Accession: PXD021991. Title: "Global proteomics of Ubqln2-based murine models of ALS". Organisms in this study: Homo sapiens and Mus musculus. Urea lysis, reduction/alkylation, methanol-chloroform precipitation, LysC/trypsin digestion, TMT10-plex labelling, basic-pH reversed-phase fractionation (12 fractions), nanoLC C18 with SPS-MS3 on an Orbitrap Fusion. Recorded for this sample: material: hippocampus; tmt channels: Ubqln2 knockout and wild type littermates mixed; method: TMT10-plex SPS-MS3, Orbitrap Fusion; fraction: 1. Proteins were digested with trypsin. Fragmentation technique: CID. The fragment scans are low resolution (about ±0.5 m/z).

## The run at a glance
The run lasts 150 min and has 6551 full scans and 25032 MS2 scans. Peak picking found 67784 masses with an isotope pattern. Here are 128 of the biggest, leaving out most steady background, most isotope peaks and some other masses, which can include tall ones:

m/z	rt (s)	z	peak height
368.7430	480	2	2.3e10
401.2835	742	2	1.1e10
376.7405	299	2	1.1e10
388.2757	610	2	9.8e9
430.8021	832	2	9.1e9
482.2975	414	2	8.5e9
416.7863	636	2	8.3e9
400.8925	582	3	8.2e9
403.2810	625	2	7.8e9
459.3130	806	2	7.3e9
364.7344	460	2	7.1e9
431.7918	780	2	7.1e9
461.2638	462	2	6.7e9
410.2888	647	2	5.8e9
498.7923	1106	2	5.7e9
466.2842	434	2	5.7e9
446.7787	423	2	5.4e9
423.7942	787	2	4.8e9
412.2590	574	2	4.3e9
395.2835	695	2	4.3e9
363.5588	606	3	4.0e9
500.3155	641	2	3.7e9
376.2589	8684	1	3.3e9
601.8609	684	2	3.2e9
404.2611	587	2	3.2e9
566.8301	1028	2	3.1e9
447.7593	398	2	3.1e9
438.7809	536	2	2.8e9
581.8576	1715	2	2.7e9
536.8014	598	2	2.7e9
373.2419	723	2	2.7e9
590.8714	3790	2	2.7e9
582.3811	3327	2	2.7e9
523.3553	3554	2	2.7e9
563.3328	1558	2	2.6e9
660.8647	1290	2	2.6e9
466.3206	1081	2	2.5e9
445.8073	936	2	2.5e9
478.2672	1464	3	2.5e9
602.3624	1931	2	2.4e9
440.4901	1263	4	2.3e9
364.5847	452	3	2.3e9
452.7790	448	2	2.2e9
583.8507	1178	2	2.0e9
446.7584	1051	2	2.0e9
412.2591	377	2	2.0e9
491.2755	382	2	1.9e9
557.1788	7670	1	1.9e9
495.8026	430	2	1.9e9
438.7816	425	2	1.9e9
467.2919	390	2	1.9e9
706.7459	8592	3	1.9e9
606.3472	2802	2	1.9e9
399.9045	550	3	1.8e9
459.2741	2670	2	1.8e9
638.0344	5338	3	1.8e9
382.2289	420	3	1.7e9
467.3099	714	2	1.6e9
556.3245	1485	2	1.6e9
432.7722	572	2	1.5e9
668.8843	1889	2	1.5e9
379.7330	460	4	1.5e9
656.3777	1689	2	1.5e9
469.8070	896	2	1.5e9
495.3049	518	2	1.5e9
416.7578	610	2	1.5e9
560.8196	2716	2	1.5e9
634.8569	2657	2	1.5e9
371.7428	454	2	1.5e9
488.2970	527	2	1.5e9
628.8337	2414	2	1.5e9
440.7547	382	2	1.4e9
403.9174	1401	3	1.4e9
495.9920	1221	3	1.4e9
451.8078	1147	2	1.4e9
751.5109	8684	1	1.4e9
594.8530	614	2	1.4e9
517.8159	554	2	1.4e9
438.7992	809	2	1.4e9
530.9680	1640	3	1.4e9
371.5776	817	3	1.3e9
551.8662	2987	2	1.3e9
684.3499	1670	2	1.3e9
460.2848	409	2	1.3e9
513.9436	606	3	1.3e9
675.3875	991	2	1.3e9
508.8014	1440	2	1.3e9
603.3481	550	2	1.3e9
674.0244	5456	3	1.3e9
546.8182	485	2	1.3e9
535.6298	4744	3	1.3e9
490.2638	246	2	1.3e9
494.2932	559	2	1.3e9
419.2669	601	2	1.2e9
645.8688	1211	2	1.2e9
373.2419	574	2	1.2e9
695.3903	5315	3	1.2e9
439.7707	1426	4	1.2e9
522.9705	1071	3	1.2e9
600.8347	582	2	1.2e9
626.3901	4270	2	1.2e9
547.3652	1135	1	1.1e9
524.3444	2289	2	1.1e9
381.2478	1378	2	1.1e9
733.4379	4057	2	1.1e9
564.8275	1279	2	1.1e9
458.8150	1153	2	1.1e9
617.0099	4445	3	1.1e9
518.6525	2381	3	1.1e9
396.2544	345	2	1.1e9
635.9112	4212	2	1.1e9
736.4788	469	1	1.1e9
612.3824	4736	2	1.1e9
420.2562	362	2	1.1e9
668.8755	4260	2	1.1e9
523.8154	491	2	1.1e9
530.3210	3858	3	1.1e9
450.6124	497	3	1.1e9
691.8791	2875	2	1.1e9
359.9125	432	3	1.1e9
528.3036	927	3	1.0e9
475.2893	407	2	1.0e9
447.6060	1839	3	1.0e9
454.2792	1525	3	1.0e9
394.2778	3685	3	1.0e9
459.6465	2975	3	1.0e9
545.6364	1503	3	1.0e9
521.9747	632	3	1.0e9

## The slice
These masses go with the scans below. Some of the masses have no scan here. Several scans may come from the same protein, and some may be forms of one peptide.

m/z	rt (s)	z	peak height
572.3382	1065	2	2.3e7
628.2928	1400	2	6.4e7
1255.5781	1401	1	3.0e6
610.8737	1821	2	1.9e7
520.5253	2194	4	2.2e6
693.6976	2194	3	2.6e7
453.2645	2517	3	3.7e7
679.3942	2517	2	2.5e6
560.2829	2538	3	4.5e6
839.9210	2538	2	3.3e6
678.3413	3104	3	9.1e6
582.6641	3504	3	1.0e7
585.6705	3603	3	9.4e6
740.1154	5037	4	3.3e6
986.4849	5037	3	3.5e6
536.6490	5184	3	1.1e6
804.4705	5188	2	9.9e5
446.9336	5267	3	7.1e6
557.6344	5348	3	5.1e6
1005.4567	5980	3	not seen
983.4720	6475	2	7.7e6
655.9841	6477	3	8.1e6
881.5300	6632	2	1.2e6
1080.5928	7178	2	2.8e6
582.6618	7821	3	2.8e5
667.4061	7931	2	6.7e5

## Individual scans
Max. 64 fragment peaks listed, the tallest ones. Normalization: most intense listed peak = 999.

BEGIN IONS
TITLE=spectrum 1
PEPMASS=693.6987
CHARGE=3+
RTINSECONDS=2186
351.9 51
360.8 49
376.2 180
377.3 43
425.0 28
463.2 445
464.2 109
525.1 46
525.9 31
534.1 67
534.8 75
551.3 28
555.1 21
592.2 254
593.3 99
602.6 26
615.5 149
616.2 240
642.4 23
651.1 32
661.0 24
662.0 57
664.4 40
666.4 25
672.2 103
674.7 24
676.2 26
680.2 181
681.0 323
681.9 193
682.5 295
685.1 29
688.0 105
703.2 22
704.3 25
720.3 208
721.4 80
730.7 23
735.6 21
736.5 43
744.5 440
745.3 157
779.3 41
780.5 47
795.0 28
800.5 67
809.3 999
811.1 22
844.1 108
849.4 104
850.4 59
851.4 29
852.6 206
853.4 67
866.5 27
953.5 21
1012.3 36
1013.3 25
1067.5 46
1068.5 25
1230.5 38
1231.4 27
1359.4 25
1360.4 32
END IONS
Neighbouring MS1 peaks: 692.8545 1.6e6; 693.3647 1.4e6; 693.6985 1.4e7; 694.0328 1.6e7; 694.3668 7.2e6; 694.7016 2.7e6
Ranking:
- [+229.1629]-HLAIDSSNYEQESK[+229.1629] (99%)
Source protein: Metabotropic glutamate receptor 3 (Grm3, Q9QYS2)
Annotated peaks: 376.2 y1; 463.2 y2; 592.2 y3; 720.3 y4; 360.8 y4²⁺; 849.4 y5; 1012.3 y6; 551.3 b3; 664.4 b4; 779.3 b5; 866.5 b6; 953.5 b7; 1067.5 b8; 1230.5 b9; 616.2 b9²⁺; 680.2 b10²⁺; 744.5 b11²⁺; 809.3 b12²⁺; 852.6 b13²⁺; 377.3 y1 isotope; 464.2 y2 isotope; 593.3 y3 isotope; 721.4 y4 isotope; 850.4 y5 isotope; 1013.3 y6 isotope; 1068.5 b8 isotope; 1231.4 b9 isotope

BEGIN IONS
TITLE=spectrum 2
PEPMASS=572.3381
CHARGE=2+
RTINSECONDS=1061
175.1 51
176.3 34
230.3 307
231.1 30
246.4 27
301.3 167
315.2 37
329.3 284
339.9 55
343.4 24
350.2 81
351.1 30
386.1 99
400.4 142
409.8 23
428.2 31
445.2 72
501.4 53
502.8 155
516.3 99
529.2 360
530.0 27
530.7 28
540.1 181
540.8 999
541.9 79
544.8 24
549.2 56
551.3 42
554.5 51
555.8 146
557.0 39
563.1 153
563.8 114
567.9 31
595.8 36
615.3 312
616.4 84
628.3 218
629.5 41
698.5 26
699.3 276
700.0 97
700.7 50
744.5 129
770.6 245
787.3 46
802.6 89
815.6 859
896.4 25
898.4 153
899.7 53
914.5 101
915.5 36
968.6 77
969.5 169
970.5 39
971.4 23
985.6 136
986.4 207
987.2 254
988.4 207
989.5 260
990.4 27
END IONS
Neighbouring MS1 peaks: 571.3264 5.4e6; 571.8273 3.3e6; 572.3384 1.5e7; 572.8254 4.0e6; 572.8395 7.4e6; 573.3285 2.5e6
Ranking:
- [+229.1629]-VAEVAAQAR (99%)
Source protein: Matrilin-4 (Matn4, O89029)
Annotated peaks: 175.1 y1; 445.2 y4; 516.3 y5; 615.3 y6; 744.5 y7; 815.6 y8; 329.3 b1; 400.4 b2; 529.2 b3; 628.3 b4; 699.3 b5; 770.6 b6; 898.4 b7; 969.5 b8; 428.2 y4-NH3; 301.3 a1; 501.4 a3; 563.1 p-H2O²⁺; 616.4 y6 isotope; 629.5 b4 isotope; 970.5 b8 isotope

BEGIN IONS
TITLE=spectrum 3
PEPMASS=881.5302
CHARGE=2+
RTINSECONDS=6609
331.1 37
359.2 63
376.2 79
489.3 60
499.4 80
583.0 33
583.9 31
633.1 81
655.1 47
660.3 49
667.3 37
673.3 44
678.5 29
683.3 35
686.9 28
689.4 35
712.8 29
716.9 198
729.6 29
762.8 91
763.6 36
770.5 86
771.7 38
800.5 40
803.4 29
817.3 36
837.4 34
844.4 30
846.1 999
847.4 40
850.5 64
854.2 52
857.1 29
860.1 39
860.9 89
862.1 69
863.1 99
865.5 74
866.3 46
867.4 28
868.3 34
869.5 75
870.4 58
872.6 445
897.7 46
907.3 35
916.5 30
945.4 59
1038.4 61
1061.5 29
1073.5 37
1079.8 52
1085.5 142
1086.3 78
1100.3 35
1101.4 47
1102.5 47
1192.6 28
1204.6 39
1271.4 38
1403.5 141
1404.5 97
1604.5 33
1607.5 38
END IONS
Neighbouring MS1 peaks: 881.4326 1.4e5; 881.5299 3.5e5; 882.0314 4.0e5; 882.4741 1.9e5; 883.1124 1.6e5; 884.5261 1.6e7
Ranking:
- [+229.1629]-EPNLYVQSILK[+229.1629] (99%)
Source protein: Ral GTPase-activating protein subunit beta (Ralgapb, Q8BQZ4)
Annotated peaks: 376.2 y1; 489.3 y2; 689.4 y4; 916.5 y6; 1079.8 y7; 1403.5 y10; 683.3 b4; 846.1 b5; 945.4 b6; 1073.5 b7; 800.5 y5-NH3; 1061.5 y7-H2O; 331.1 a1; 872.6 p-H2O²⁺; 1404.5 y10 isotope

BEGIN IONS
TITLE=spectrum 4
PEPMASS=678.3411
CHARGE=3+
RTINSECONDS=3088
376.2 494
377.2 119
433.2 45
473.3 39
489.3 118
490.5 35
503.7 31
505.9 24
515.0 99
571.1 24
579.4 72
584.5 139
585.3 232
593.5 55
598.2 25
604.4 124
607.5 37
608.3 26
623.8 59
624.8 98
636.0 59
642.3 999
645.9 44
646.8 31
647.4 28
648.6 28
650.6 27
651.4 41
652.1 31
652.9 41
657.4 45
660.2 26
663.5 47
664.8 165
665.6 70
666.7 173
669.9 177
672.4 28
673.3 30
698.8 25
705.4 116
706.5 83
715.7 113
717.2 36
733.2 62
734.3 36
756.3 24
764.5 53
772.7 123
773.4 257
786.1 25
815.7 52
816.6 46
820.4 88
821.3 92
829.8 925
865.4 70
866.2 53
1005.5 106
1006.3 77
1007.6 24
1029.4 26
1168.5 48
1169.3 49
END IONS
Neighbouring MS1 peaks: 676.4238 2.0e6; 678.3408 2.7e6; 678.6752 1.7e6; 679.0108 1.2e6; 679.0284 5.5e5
Ranking:
- [+229.1629]-ETC[+57.0215]LSGQYC[+57.0215]TDIK[+229.1629] (99%)
Source protein: Rho GTPase-activating protein 5 (Arhgap5, P97393)
Annotated peaks: 376.2 y1; 489.3 y2; 604.4 y3; 705.4 y4; 865.4 y5; 433.2 y5²⁺; 515.0 y6²⁺; 820.4 b5; 1005.5 b7; 1168.5 b8; 584.5 b8²⁺; 664.8 b9²⁺; 715.7 b10²⁺; 772.7 b11²⁺; 829.8 b12²⁺; 642.3 y9-H2O²⁺ or y9-NH3²⁺; 377.2 y1 isotope; 1006.3 b7 isotope

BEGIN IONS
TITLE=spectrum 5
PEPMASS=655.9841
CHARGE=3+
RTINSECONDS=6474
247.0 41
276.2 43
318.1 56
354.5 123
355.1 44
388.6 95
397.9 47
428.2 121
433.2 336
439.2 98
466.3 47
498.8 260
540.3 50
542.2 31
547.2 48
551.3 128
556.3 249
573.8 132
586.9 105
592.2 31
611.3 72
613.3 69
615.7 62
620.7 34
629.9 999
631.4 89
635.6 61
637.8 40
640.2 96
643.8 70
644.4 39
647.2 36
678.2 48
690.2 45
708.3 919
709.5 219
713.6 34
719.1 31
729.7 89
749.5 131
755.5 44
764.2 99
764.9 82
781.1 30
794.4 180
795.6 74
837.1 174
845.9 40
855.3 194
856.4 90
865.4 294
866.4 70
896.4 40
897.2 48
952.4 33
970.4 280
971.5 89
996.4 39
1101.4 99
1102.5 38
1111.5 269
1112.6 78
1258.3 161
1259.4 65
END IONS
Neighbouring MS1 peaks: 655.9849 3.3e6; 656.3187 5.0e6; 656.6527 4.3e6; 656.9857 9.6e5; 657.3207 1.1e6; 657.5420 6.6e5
Ranking:
- [+229.1629]-GGWTYAMDFPATYTR (99%)
Source protein: Tectonin beta-propeller repeat-containing protein 1 (Tecpr1, Q80VP0)
Annotated peaks: 276.2 y2; 439.2 y3; 540.3 y4; 611.3 y5; 708.3 y6; 354.5 y6²⁺; 855.3 y7; 428.2 y7²⁺; 970.4 y8; 1101.4 y9; 551.3 y9²⁺; 586.9 y10²⁺; 631.4 b4; 794.4 b5; 865.4 b6; 433.2 b6²⁺; 996.4 b7; 498.8 b7²⁺; 1111.5 b8; 556.3 b8²⁺; 629.9 b9²⁺; 678.2 b10²⁺; 764.2 b12²⁺; 845.9 b13²⁺; 896.4 b14²⁺; 690.2 y6-H2O; 952.4 y8-H2O; 542.2 y9-H2O²⁺; 613.3 b4-H2O; 547.2 b8-H2O²⁺; 620.7 b9-H2O²⁺; 837.1 b13-H2O²⁺; 709.5 y6 isotope; 795.6 b5 isotope; 856.4 y7 isotope; 866.4 b6 isotope; 971.5 y8 isotope; 1102.5 y9 isotope; 1112.6 b8 isotope

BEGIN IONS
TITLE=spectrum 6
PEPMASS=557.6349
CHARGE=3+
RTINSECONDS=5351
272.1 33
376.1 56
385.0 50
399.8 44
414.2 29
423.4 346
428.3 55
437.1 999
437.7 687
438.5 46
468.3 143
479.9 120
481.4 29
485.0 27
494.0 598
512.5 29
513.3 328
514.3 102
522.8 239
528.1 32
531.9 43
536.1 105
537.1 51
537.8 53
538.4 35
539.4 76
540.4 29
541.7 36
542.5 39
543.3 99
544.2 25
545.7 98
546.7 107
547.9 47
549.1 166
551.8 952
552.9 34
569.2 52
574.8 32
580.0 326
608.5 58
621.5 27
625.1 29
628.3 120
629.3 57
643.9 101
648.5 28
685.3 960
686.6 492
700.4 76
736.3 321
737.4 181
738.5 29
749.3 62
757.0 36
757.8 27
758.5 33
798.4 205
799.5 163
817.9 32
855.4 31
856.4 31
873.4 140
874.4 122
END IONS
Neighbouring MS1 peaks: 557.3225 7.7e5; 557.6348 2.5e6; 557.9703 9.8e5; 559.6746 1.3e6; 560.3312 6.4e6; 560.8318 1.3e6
Ranking:
- [+229.1629]-MLFN[+0.9840]HIGDGALPR (98%)
Source protein: Dedicator of cytokinesis protein 4 (Dock4, P59764)
Annotated peaks: 272.1 y2; 513.3 y5; 628.3 y6; 685.3 y7; 798.4 y8; 468.3 y9²⁺; 736.3 b4; 873.4 b5; 437.1 b5²⁺; 494.0 b6²⁺; 522.8 b7²⁺; 580.0 b8²⁺; 643.9 b10²⁺; 700.4 b11²⁺; 855.4 b5-H2O; 551.8 p-H2O³⁺; 514.3 y5 isotope; 629.3 y6 isotope; 737.4 b4 isotope

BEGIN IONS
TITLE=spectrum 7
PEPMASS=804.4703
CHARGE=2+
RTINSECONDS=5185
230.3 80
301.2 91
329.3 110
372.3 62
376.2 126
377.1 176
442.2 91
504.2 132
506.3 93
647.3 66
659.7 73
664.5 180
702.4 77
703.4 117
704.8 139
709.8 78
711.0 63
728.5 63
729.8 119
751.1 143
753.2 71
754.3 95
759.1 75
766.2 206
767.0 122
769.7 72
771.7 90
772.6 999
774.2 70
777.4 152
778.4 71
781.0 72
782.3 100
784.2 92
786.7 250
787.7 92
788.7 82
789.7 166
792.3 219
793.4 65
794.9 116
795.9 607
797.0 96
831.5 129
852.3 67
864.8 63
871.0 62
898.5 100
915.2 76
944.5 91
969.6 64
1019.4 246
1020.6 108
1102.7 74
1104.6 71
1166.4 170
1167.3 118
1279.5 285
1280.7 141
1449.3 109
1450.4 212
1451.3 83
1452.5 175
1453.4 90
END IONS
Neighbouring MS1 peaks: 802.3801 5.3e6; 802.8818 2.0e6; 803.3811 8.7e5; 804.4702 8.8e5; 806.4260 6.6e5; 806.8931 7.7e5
Ranking:
- [+229.1629]-VLFNQLC[+57.0215]QK[+229.1629] (99%)
Source protein: Ubiquitin carboxyl-terminal hydrolase 45 (Usp45, Q8K387)
Annotated peaks: 376.2 y1; 504.2 y2; 664.5 y3; 777.4 y4; 1019.4 y6; 1166.4 y7; 1279.5 y8; 329.3 b1; 442.2 b2; 703.4 b4; 831.5 b5; 944.5 b6; 1104.6 b7; 647.3 y3-NH3; 301.2 a1; 778.4 y4 isotope; 1020.6 y6 isotope; 1167.3 y7 isotope; 1280.7 y8 isotope

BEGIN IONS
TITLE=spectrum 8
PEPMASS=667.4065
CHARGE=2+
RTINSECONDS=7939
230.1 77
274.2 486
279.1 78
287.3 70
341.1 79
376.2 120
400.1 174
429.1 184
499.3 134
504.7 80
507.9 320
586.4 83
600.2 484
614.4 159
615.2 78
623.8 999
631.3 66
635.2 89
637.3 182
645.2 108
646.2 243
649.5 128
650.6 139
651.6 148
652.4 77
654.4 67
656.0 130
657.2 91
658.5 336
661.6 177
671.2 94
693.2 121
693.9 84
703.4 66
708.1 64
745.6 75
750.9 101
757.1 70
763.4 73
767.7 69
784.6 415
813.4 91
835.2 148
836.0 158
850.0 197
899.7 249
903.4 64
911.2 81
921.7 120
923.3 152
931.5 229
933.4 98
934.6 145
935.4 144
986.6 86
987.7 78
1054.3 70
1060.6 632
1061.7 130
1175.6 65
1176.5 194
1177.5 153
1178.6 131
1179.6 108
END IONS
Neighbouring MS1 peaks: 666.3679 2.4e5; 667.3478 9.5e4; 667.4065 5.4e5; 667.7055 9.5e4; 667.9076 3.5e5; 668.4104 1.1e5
Ranking:
- [+229.1629]-GLVTALFEVR (99%)
Source protein: UPF0606 protein KIAA1549 (Kiaa1549, Q68FD9)
Annotated peaks: 274.2 y2; 835.2 y7; 934.6 y8; 287.3 b1; 400.1 b2; 499.3 b3; 600.2 b4; 671.2 b5; 784.6 b6; 931.5 b7; 1060.6 b8; 654.4 b5-NH3; 903.4 a7; 658.5 p-H2O²⁺; 1061.7 b8 isotope

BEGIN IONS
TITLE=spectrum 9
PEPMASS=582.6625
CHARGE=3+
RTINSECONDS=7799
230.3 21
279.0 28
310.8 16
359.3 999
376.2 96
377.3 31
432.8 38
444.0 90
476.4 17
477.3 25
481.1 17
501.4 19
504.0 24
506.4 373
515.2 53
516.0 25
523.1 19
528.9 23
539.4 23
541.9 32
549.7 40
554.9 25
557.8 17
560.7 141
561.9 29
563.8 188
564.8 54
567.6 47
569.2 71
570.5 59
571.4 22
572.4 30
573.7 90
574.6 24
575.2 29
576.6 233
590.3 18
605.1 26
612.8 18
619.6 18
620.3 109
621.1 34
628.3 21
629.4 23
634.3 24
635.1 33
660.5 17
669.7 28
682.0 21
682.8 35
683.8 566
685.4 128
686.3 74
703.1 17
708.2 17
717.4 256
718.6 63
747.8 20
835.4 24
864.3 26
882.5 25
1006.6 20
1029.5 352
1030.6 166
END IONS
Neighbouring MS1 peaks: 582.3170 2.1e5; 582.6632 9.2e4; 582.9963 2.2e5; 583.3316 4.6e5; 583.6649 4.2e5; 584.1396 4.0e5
Ranking:
- [+229.1629]-FTYGPSFPPFK[+229.1629] (99%)
Source protein: Ral GTPase-activating protein subunit beta (Ralgapb, Q8BQZ4)
Annotated peaks: 376.2 y1; 620.3 y3; 717.4 y4; 685.4 y10²⁺; 882.5 b6; 1029.5 b7; 515.2 b7²⁺; 563.8 b8²⁺; 506.4 b7-H2O²⁺; 359.3 y4²⁺ or y1-NH3; 576.6 p-H2O³⁺; 718.6 y4 isotope; 1030.6 b7 isotope

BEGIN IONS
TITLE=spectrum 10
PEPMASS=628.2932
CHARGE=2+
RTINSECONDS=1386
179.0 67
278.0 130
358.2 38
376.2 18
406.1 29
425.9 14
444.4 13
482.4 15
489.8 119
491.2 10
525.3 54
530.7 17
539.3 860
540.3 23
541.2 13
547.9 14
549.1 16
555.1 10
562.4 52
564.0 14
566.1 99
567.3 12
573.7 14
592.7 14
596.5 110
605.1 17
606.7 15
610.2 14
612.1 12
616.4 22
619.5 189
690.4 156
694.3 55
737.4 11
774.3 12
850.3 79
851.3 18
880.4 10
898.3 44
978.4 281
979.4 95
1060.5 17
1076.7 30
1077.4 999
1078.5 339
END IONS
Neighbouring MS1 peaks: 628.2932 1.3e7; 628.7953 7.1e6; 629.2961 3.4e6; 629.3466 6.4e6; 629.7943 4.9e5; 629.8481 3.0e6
Ranking:
- [+229.1629]-QGFQC[+57.0215]QVC[+57.0215] (99%)
Source protein: Protein kinase C beta type (Prkcb, P68404) (or a close relative)
Annotated peaks: 179.0 y1; 278.0 y2; 406.1 y3; 566.1 y4; 694.3 y5; 898.3 y7; 358.2 b1; 562.4 b3; 690.4 b4; 850.3 b5; 978.4 b6; 1077.4 b7; 619.5 p-H2O²⁺; 567.3 y4 isotope; 851.3 b5 isotope; 979.4 b6 isotope; 1078.5 b7 isotope

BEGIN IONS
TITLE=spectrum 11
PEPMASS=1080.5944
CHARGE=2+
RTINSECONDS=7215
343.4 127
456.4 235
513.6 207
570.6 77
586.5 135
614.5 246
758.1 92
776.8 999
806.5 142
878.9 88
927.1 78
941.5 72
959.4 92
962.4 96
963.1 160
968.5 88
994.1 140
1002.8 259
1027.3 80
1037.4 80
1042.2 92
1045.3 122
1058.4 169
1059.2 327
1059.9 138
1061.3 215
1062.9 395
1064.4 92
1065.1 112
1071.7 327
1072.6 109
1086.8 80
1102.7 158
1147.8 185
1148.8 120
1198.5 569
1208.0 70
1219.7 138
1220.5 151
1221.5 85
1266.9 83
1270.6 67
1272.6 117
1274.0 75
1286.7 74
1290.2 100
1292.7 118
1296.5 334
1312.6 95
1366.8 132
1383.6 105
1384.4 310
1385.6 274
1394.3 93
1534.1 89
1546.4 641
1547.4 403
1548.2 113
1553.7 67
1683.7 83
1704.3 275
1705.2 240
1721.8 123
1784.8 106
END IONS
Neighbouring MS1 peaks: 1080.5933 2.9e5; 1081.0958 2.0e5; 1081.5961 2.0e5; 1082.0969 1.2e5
Ranking:
- [+229.1629]-LLGTPTEEQWPAMTK[+229.1629] (99%)
Source protein: Cyclin-dependent kinase 5 (Cdk5, P49615)
Annotated peaks: 776.8 y5; 962.4 y6; 1219.7 y8; 343.4 b1; 456.4 b2; 513.6 b3; 614.5 b4; 941.5 b7; 1198.5 b9; 1683.7 b13; 1784.8 b14; 1366.8 b10-H2O; 586.5 a4; 1071.7 p-H2O²⁺

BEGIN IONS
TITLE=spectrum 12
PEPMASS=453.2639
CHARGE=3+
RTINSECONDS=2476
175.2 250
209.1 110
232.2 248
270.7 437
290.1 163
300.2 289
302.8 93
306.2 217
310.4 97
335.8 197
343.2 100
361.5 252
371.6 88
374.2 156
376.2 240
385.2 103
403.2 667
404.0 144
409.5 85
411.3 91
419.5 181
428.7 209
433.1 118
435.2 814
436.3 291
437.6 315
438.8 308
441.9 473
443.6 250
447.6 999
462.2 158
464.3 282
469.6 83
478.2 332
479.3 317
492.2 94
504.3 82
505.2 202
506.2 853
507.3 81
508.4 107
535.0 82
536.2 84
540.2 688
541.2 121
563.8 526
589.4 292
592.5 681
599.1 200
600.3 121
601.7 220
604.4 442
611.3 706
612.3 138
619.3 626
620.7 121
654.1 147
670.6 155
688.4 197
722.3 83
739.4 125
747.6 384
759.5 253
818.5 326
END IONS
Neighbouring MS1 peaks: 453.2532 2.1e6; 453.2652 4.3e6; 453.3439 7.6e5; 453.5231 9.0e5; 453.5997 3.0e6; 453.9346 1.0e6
Ranking:
- [+229.1629]-IYIQAHIDR (99%)
Source protein: Protein kinase C beta type (Prkcb, P68404)
Annotated peaks: 175.2 y1; 290.1 y2; 403.2 y3; 540.2 y4; 270.7 y4²⁺; 611.3 y5; 306.2 y5²⁺; 739.4 y6; 508.4 y8²⁺; 343.2 b1; 506.2 b2; 619.3 b3; 374.2 b4²⁺; 818.5 b5; 535.0 b7²⁺; 592.5 b8²⁺; 478.2 a2 or b6²⁺; 447.6 p-H2O³⁺; 404.0 y3 isotope; 507.3 b2 isotope; 541.2 y4 isotope; 612.3 y5 isotope

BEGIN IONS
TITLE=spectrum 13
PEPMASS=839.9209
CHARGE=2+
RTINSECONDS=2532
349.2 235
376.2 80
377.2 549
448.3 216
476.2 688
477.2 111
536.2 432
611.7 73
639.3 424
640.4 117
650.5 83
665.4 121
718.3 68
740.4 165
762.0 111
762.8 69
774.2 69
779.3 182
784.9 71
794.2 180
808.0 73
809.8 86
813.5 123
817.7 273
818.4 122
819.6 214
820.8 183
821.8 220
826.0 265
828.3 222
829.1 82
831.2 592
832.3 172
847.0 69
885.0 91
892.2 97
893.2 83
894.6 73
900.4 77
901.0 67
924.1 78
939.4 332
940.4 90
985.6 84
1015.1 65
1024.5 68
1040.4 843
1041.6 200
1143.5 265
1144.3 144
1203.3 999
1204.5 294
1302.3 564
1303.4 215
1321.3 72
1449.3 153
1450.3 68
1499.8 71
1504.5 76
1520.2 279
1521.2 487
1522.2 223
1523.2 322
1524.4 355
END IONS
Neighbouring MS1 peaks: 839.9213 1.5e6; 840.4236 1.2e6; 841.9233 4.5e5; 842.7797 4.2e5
Ranking:
- [+229.1629]-FVYTC[+57.0215]NEC[+57.0215]K[+229.1629] (99%)
Source protein: Histone lysine acetyltransferase CREBBP (Crebbp, P45481) (or a close relative)
Annotated peaks: 376.2 y1; 536.2 y2; 665.4 y3; 779.3 y4; 939.4 y5; 1040.4 y6; 1203.3 y7; 1302.3 y8; 377.2 b1; 476.2 b2; 639.3 b3; 740.4 b4; 900.4 b5; 1143.5 b7; 349.2 a1; 448.3 a2; 831.2 p-H2O²⁺; 477.2 b2 isotope; 640.4 b3 isotope; 940.4 y5 isotope; 1041.6 y6 isotope; 1204.5 y7 isotope; 1303.4 y8 isotope

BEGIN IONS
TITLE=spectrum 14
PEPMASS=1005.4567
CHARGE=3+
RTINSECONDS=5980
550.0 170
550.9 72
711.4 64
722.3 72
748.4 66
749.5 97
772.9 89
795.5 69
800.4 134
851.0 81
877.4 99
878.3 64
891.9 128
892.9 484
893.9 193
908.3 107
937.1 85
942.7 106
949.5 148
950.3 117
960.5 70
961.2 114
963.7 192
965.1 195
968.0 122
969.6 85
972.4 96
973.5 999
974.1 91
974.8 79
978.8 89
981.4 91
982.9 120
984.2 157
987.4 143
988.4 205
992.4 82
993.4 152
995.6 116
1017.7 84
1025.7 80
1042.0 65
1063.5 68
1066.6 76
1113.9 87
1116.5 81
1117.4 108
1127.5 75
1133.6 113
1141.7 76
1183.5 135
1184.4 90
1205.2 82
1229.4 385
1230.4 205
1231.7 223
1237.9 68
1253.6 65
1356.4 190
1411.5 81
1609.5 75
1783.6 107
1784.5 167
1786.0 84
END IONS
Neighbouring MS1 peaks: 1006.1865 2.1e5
Ranking:
- [+229.1629]-C[+57.0215]PEGVASSVLPSGDLMC[+57.0215]DC[+57.0215]PQGYQR via the M+2 peak (75%)
- none of these (25%)
Source protein: Sortilin-related receptor (Sorl1, O88307), if the peptide is right
Annotated peaks: 748.4 y6; 908.3 y7; 1183.5 y9; 800.4 y13²⁺; 1783.6 y15; 1042.0 y18²⁺; 1116.5 b9; 1229.4 b10; 995.6 b17²⁺; 1184.4 y9 isotope; 1230.4 b10 isotope

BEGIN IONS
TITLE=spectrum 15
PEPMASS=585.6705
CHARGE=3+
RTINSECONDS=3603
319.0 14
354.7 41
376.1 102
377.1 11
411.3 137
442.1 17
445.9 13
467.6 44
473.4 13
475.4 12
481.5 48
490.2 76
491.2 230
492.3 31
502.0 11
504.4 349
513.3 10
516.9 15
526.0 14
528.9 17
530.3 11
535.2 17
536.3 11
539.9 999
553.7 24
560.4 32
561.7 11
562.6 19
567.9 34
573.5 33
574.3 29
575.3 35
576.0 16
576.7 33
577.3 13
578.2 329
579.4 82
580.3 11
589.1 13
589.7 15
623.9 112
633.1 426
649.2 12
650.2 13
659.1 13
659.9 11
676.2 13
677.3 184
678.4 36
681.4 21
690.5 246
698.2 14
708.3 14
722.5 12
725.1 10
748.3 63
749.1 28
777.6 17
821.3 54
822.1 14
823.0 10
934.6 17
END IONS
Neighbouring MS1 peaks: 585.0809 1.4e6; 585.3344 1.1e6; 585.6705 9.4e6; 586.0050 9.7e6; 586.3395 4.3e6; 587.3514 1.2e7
Ranking:
- [+229.1629]-GHNVALWAVSDK[+229.1629] (99%)
Source protein: Tectonin beta-propeller repeat-containing protein 1 (Tecpr1, Q80VP0)
Annotated peaks: 376.1 y1; 491.2 y2; 578.2 y3; 677.3 y4; 748.3 y5; 467.6 y6²⁺; 354.7 b5²⁺; 821.3 b6; 411.3 b6²⁺; 504.4 b7²⁺; 539.9 b8²⁺; 633.1 b10²⁺; 690.5 b11²⁺; 623.9 b10-H2O²⁺; 681.4 b11-H2O²⁺; 377.1 y1 isotope; 492.3 y2 isotope; 678.4 y4 isotope; 749.1 y5 isotope

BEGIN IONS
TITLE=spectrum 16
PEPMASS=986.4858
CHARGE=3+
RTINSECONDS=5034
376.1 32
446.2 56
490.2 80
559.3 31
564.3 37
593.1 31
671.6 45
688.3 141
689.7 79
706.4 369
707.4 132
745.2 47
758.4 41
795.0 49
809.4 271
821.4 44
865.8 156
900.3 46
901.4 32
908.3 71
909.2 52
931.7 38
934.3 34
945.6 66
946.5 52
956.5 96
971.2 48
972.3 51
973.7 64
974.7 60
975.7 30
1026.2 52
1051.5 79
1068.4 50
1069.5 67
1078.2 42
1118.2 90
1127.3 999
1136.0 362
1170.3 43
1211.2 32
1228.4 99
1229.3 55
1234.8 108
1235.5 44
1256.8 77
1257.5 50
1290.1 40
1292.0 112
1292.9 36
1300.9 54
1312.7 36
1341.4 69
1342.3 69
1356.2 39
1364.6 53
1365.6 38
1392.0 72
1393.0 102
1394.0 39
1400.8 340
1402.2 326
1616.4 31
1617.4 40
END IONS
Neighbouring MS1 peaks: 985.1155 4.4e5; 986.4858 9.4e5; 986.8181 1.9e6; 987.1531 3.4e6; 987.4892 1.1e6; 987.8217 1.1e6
Ranking:
- [+229.1629]-SEIEGRPETIFQLC[+57.0215]C[+57.0215]SDSENK[+229.1629] (99%)
Source protein: Rho guanine nucleotide exchange factor TIAM2 (Tiam2, Q6ZPF3)
Annotated peaks: 376.1 y1; 490.2 y2; 706.4 y4; 821.4 y5; 908.3 y6; 1068.4 y7; 1228.4 y8; 1136.0 y17²⁺; 1256.8 y19²⁺; 446.2 b2; 559.3 b3; 745.2 b5; 1127.3 b8; 564.3 b8²⁺; 945.6 b14²⁺; 1234.8 b19²⁺; 1292.0 b20²⁺; 1118.2 b17-NH3²⁺; 688.3 b4 or y4-H2O; 809.4 b12²⁺ or y11²⁺; 865.8 y12²⁺ or b13²⁺; 707.4 y4 isotope; 909.2 y6 isotope; 1229.3 y8 isotope

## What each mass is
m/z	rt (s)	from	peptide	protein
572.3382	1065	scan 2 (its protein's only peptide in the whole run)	[+229.1629]-VAEVAAQAR	Matn4 (rests on one peptide)
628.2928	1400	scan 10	[+229.1629]-QGFQC[+57.0215]QVC[+57.0215]	Prkcb (or a close relative)
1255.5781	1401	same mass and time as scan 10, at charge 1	[+229.1629]-QGFQC[+57.0215]QVC[+57.0215]	Prkcb (or a close relative)
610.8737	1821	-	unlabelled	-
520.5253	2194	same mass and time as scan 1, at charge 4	[+229.1629]-HLAIDSSNYEQESK[+229.1629]	Grm3
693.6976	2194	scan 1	[+229.1629]-HLAIDSSNYEQESK[+229.1629]	Grm3
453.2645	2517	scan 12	[+229.1629]-IYIQAHIDR	Prkcb
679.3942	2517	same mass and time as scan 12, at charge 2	[+229.1629]-IYIQAHIDR	Prkcb
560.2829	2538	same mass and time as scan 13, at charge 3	[+229.1629]-FVYTC[+57.0215]NEC[+57.0215]K[+229.1629]	Crebbp (or a close relative)
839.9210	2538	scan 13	[+229.1629]-FVYTC[+57.0215]NEC[+57.0215]K[+229.1629]	Crebbp (or a close relative)
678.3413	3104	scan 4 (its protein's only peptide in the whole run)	[+229.1629]-ETC[+57.0215]LSGQYC[+57.0215]TDIK[+229.1629]	Arhgap5 (rests on one peptide)
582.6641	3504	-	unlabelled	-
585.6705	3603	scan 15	[+229.1629]-GHNVALWAVSDK[+229.1629]	Tecpr1
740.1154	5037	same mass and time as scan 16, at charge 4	[+229.1629]-SEIEGRPETIFQLC[+57.0215]C[+57.0215]SDSENK[+229.1629]	Tiam2
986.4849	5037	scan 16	[+229.1629]-SEIEGRPETIFQLC[+57.0215]C[+57.0215]SDSENK[+229.1629]	Tiam2
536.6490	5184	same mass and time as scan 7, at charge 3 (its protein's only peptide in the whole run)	[+229.1629]-VLFNQLC[+57.0215]QK[+229.1629]	Usp45 (rests on one peptide)
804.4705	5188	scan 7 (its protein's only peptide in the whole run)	[+229.1629]-VLFNQLC[+57.0215]QK[+229.1629]	Usp45 (rests on one peptide)
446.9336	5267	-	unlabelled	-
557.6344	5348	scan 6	[+229.1629]-MLFN[+0.9840]HIGDGALPR	Dock4
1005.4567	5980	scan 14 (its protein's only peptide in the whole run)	[+229.1629]-C[+57.0215]PEGVASSVLPSGDLMC[+57.0215]DC[+57.0215]PQGYQR via the M+2 peak (uncertain)	Sorl1, if the peptide is right (rests on one peptide)
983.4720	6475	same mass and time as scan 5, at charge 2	[+229.1629]-GGWTYAMDFPATYTR	Tecpr1
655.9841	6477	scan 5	[+229.1629]-GGWTYAMDFPATYTR	Tecpr1
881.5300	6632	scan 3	[+229.1629]-EPNLYVQSILK[+229.1629]	Ralgapb
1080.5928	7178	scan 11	[+229.1629]-LLGTPTEEQWPAMTK[+229.1629]	Cdk5
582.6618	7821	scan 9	[+229.1629]-FTYGPSFPPFK[+229.1629]	Ralgapb
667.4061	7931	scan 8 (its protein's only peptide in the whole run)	[+229.1629]-GLVTALFEVR	Kiaa1549 (rests on one peptide)

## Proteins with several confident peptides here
- Scans 3 and 9: 2 peptides of Ral GTPase-activating protein subunit beta (Ralgapb, Q8BQZ4). These scans cover residues 111-121 and 251-261 of its 1484 residues.
- Scans 5 and 15: 2 peptides of Tectonin beta-propeller repeat-containing protein 1 (Tecpr1, Q80VP0). These scans cover residues 136-150 and 955-966 of its 1166 residues.
- Scans 10 and 12: 2 peptides of Protein kinase C beta type (Prkcb, P68404). These scans cover residues 63-70 and 162-170 of its 671 residues. 1 of the peptides could also come from a close relative.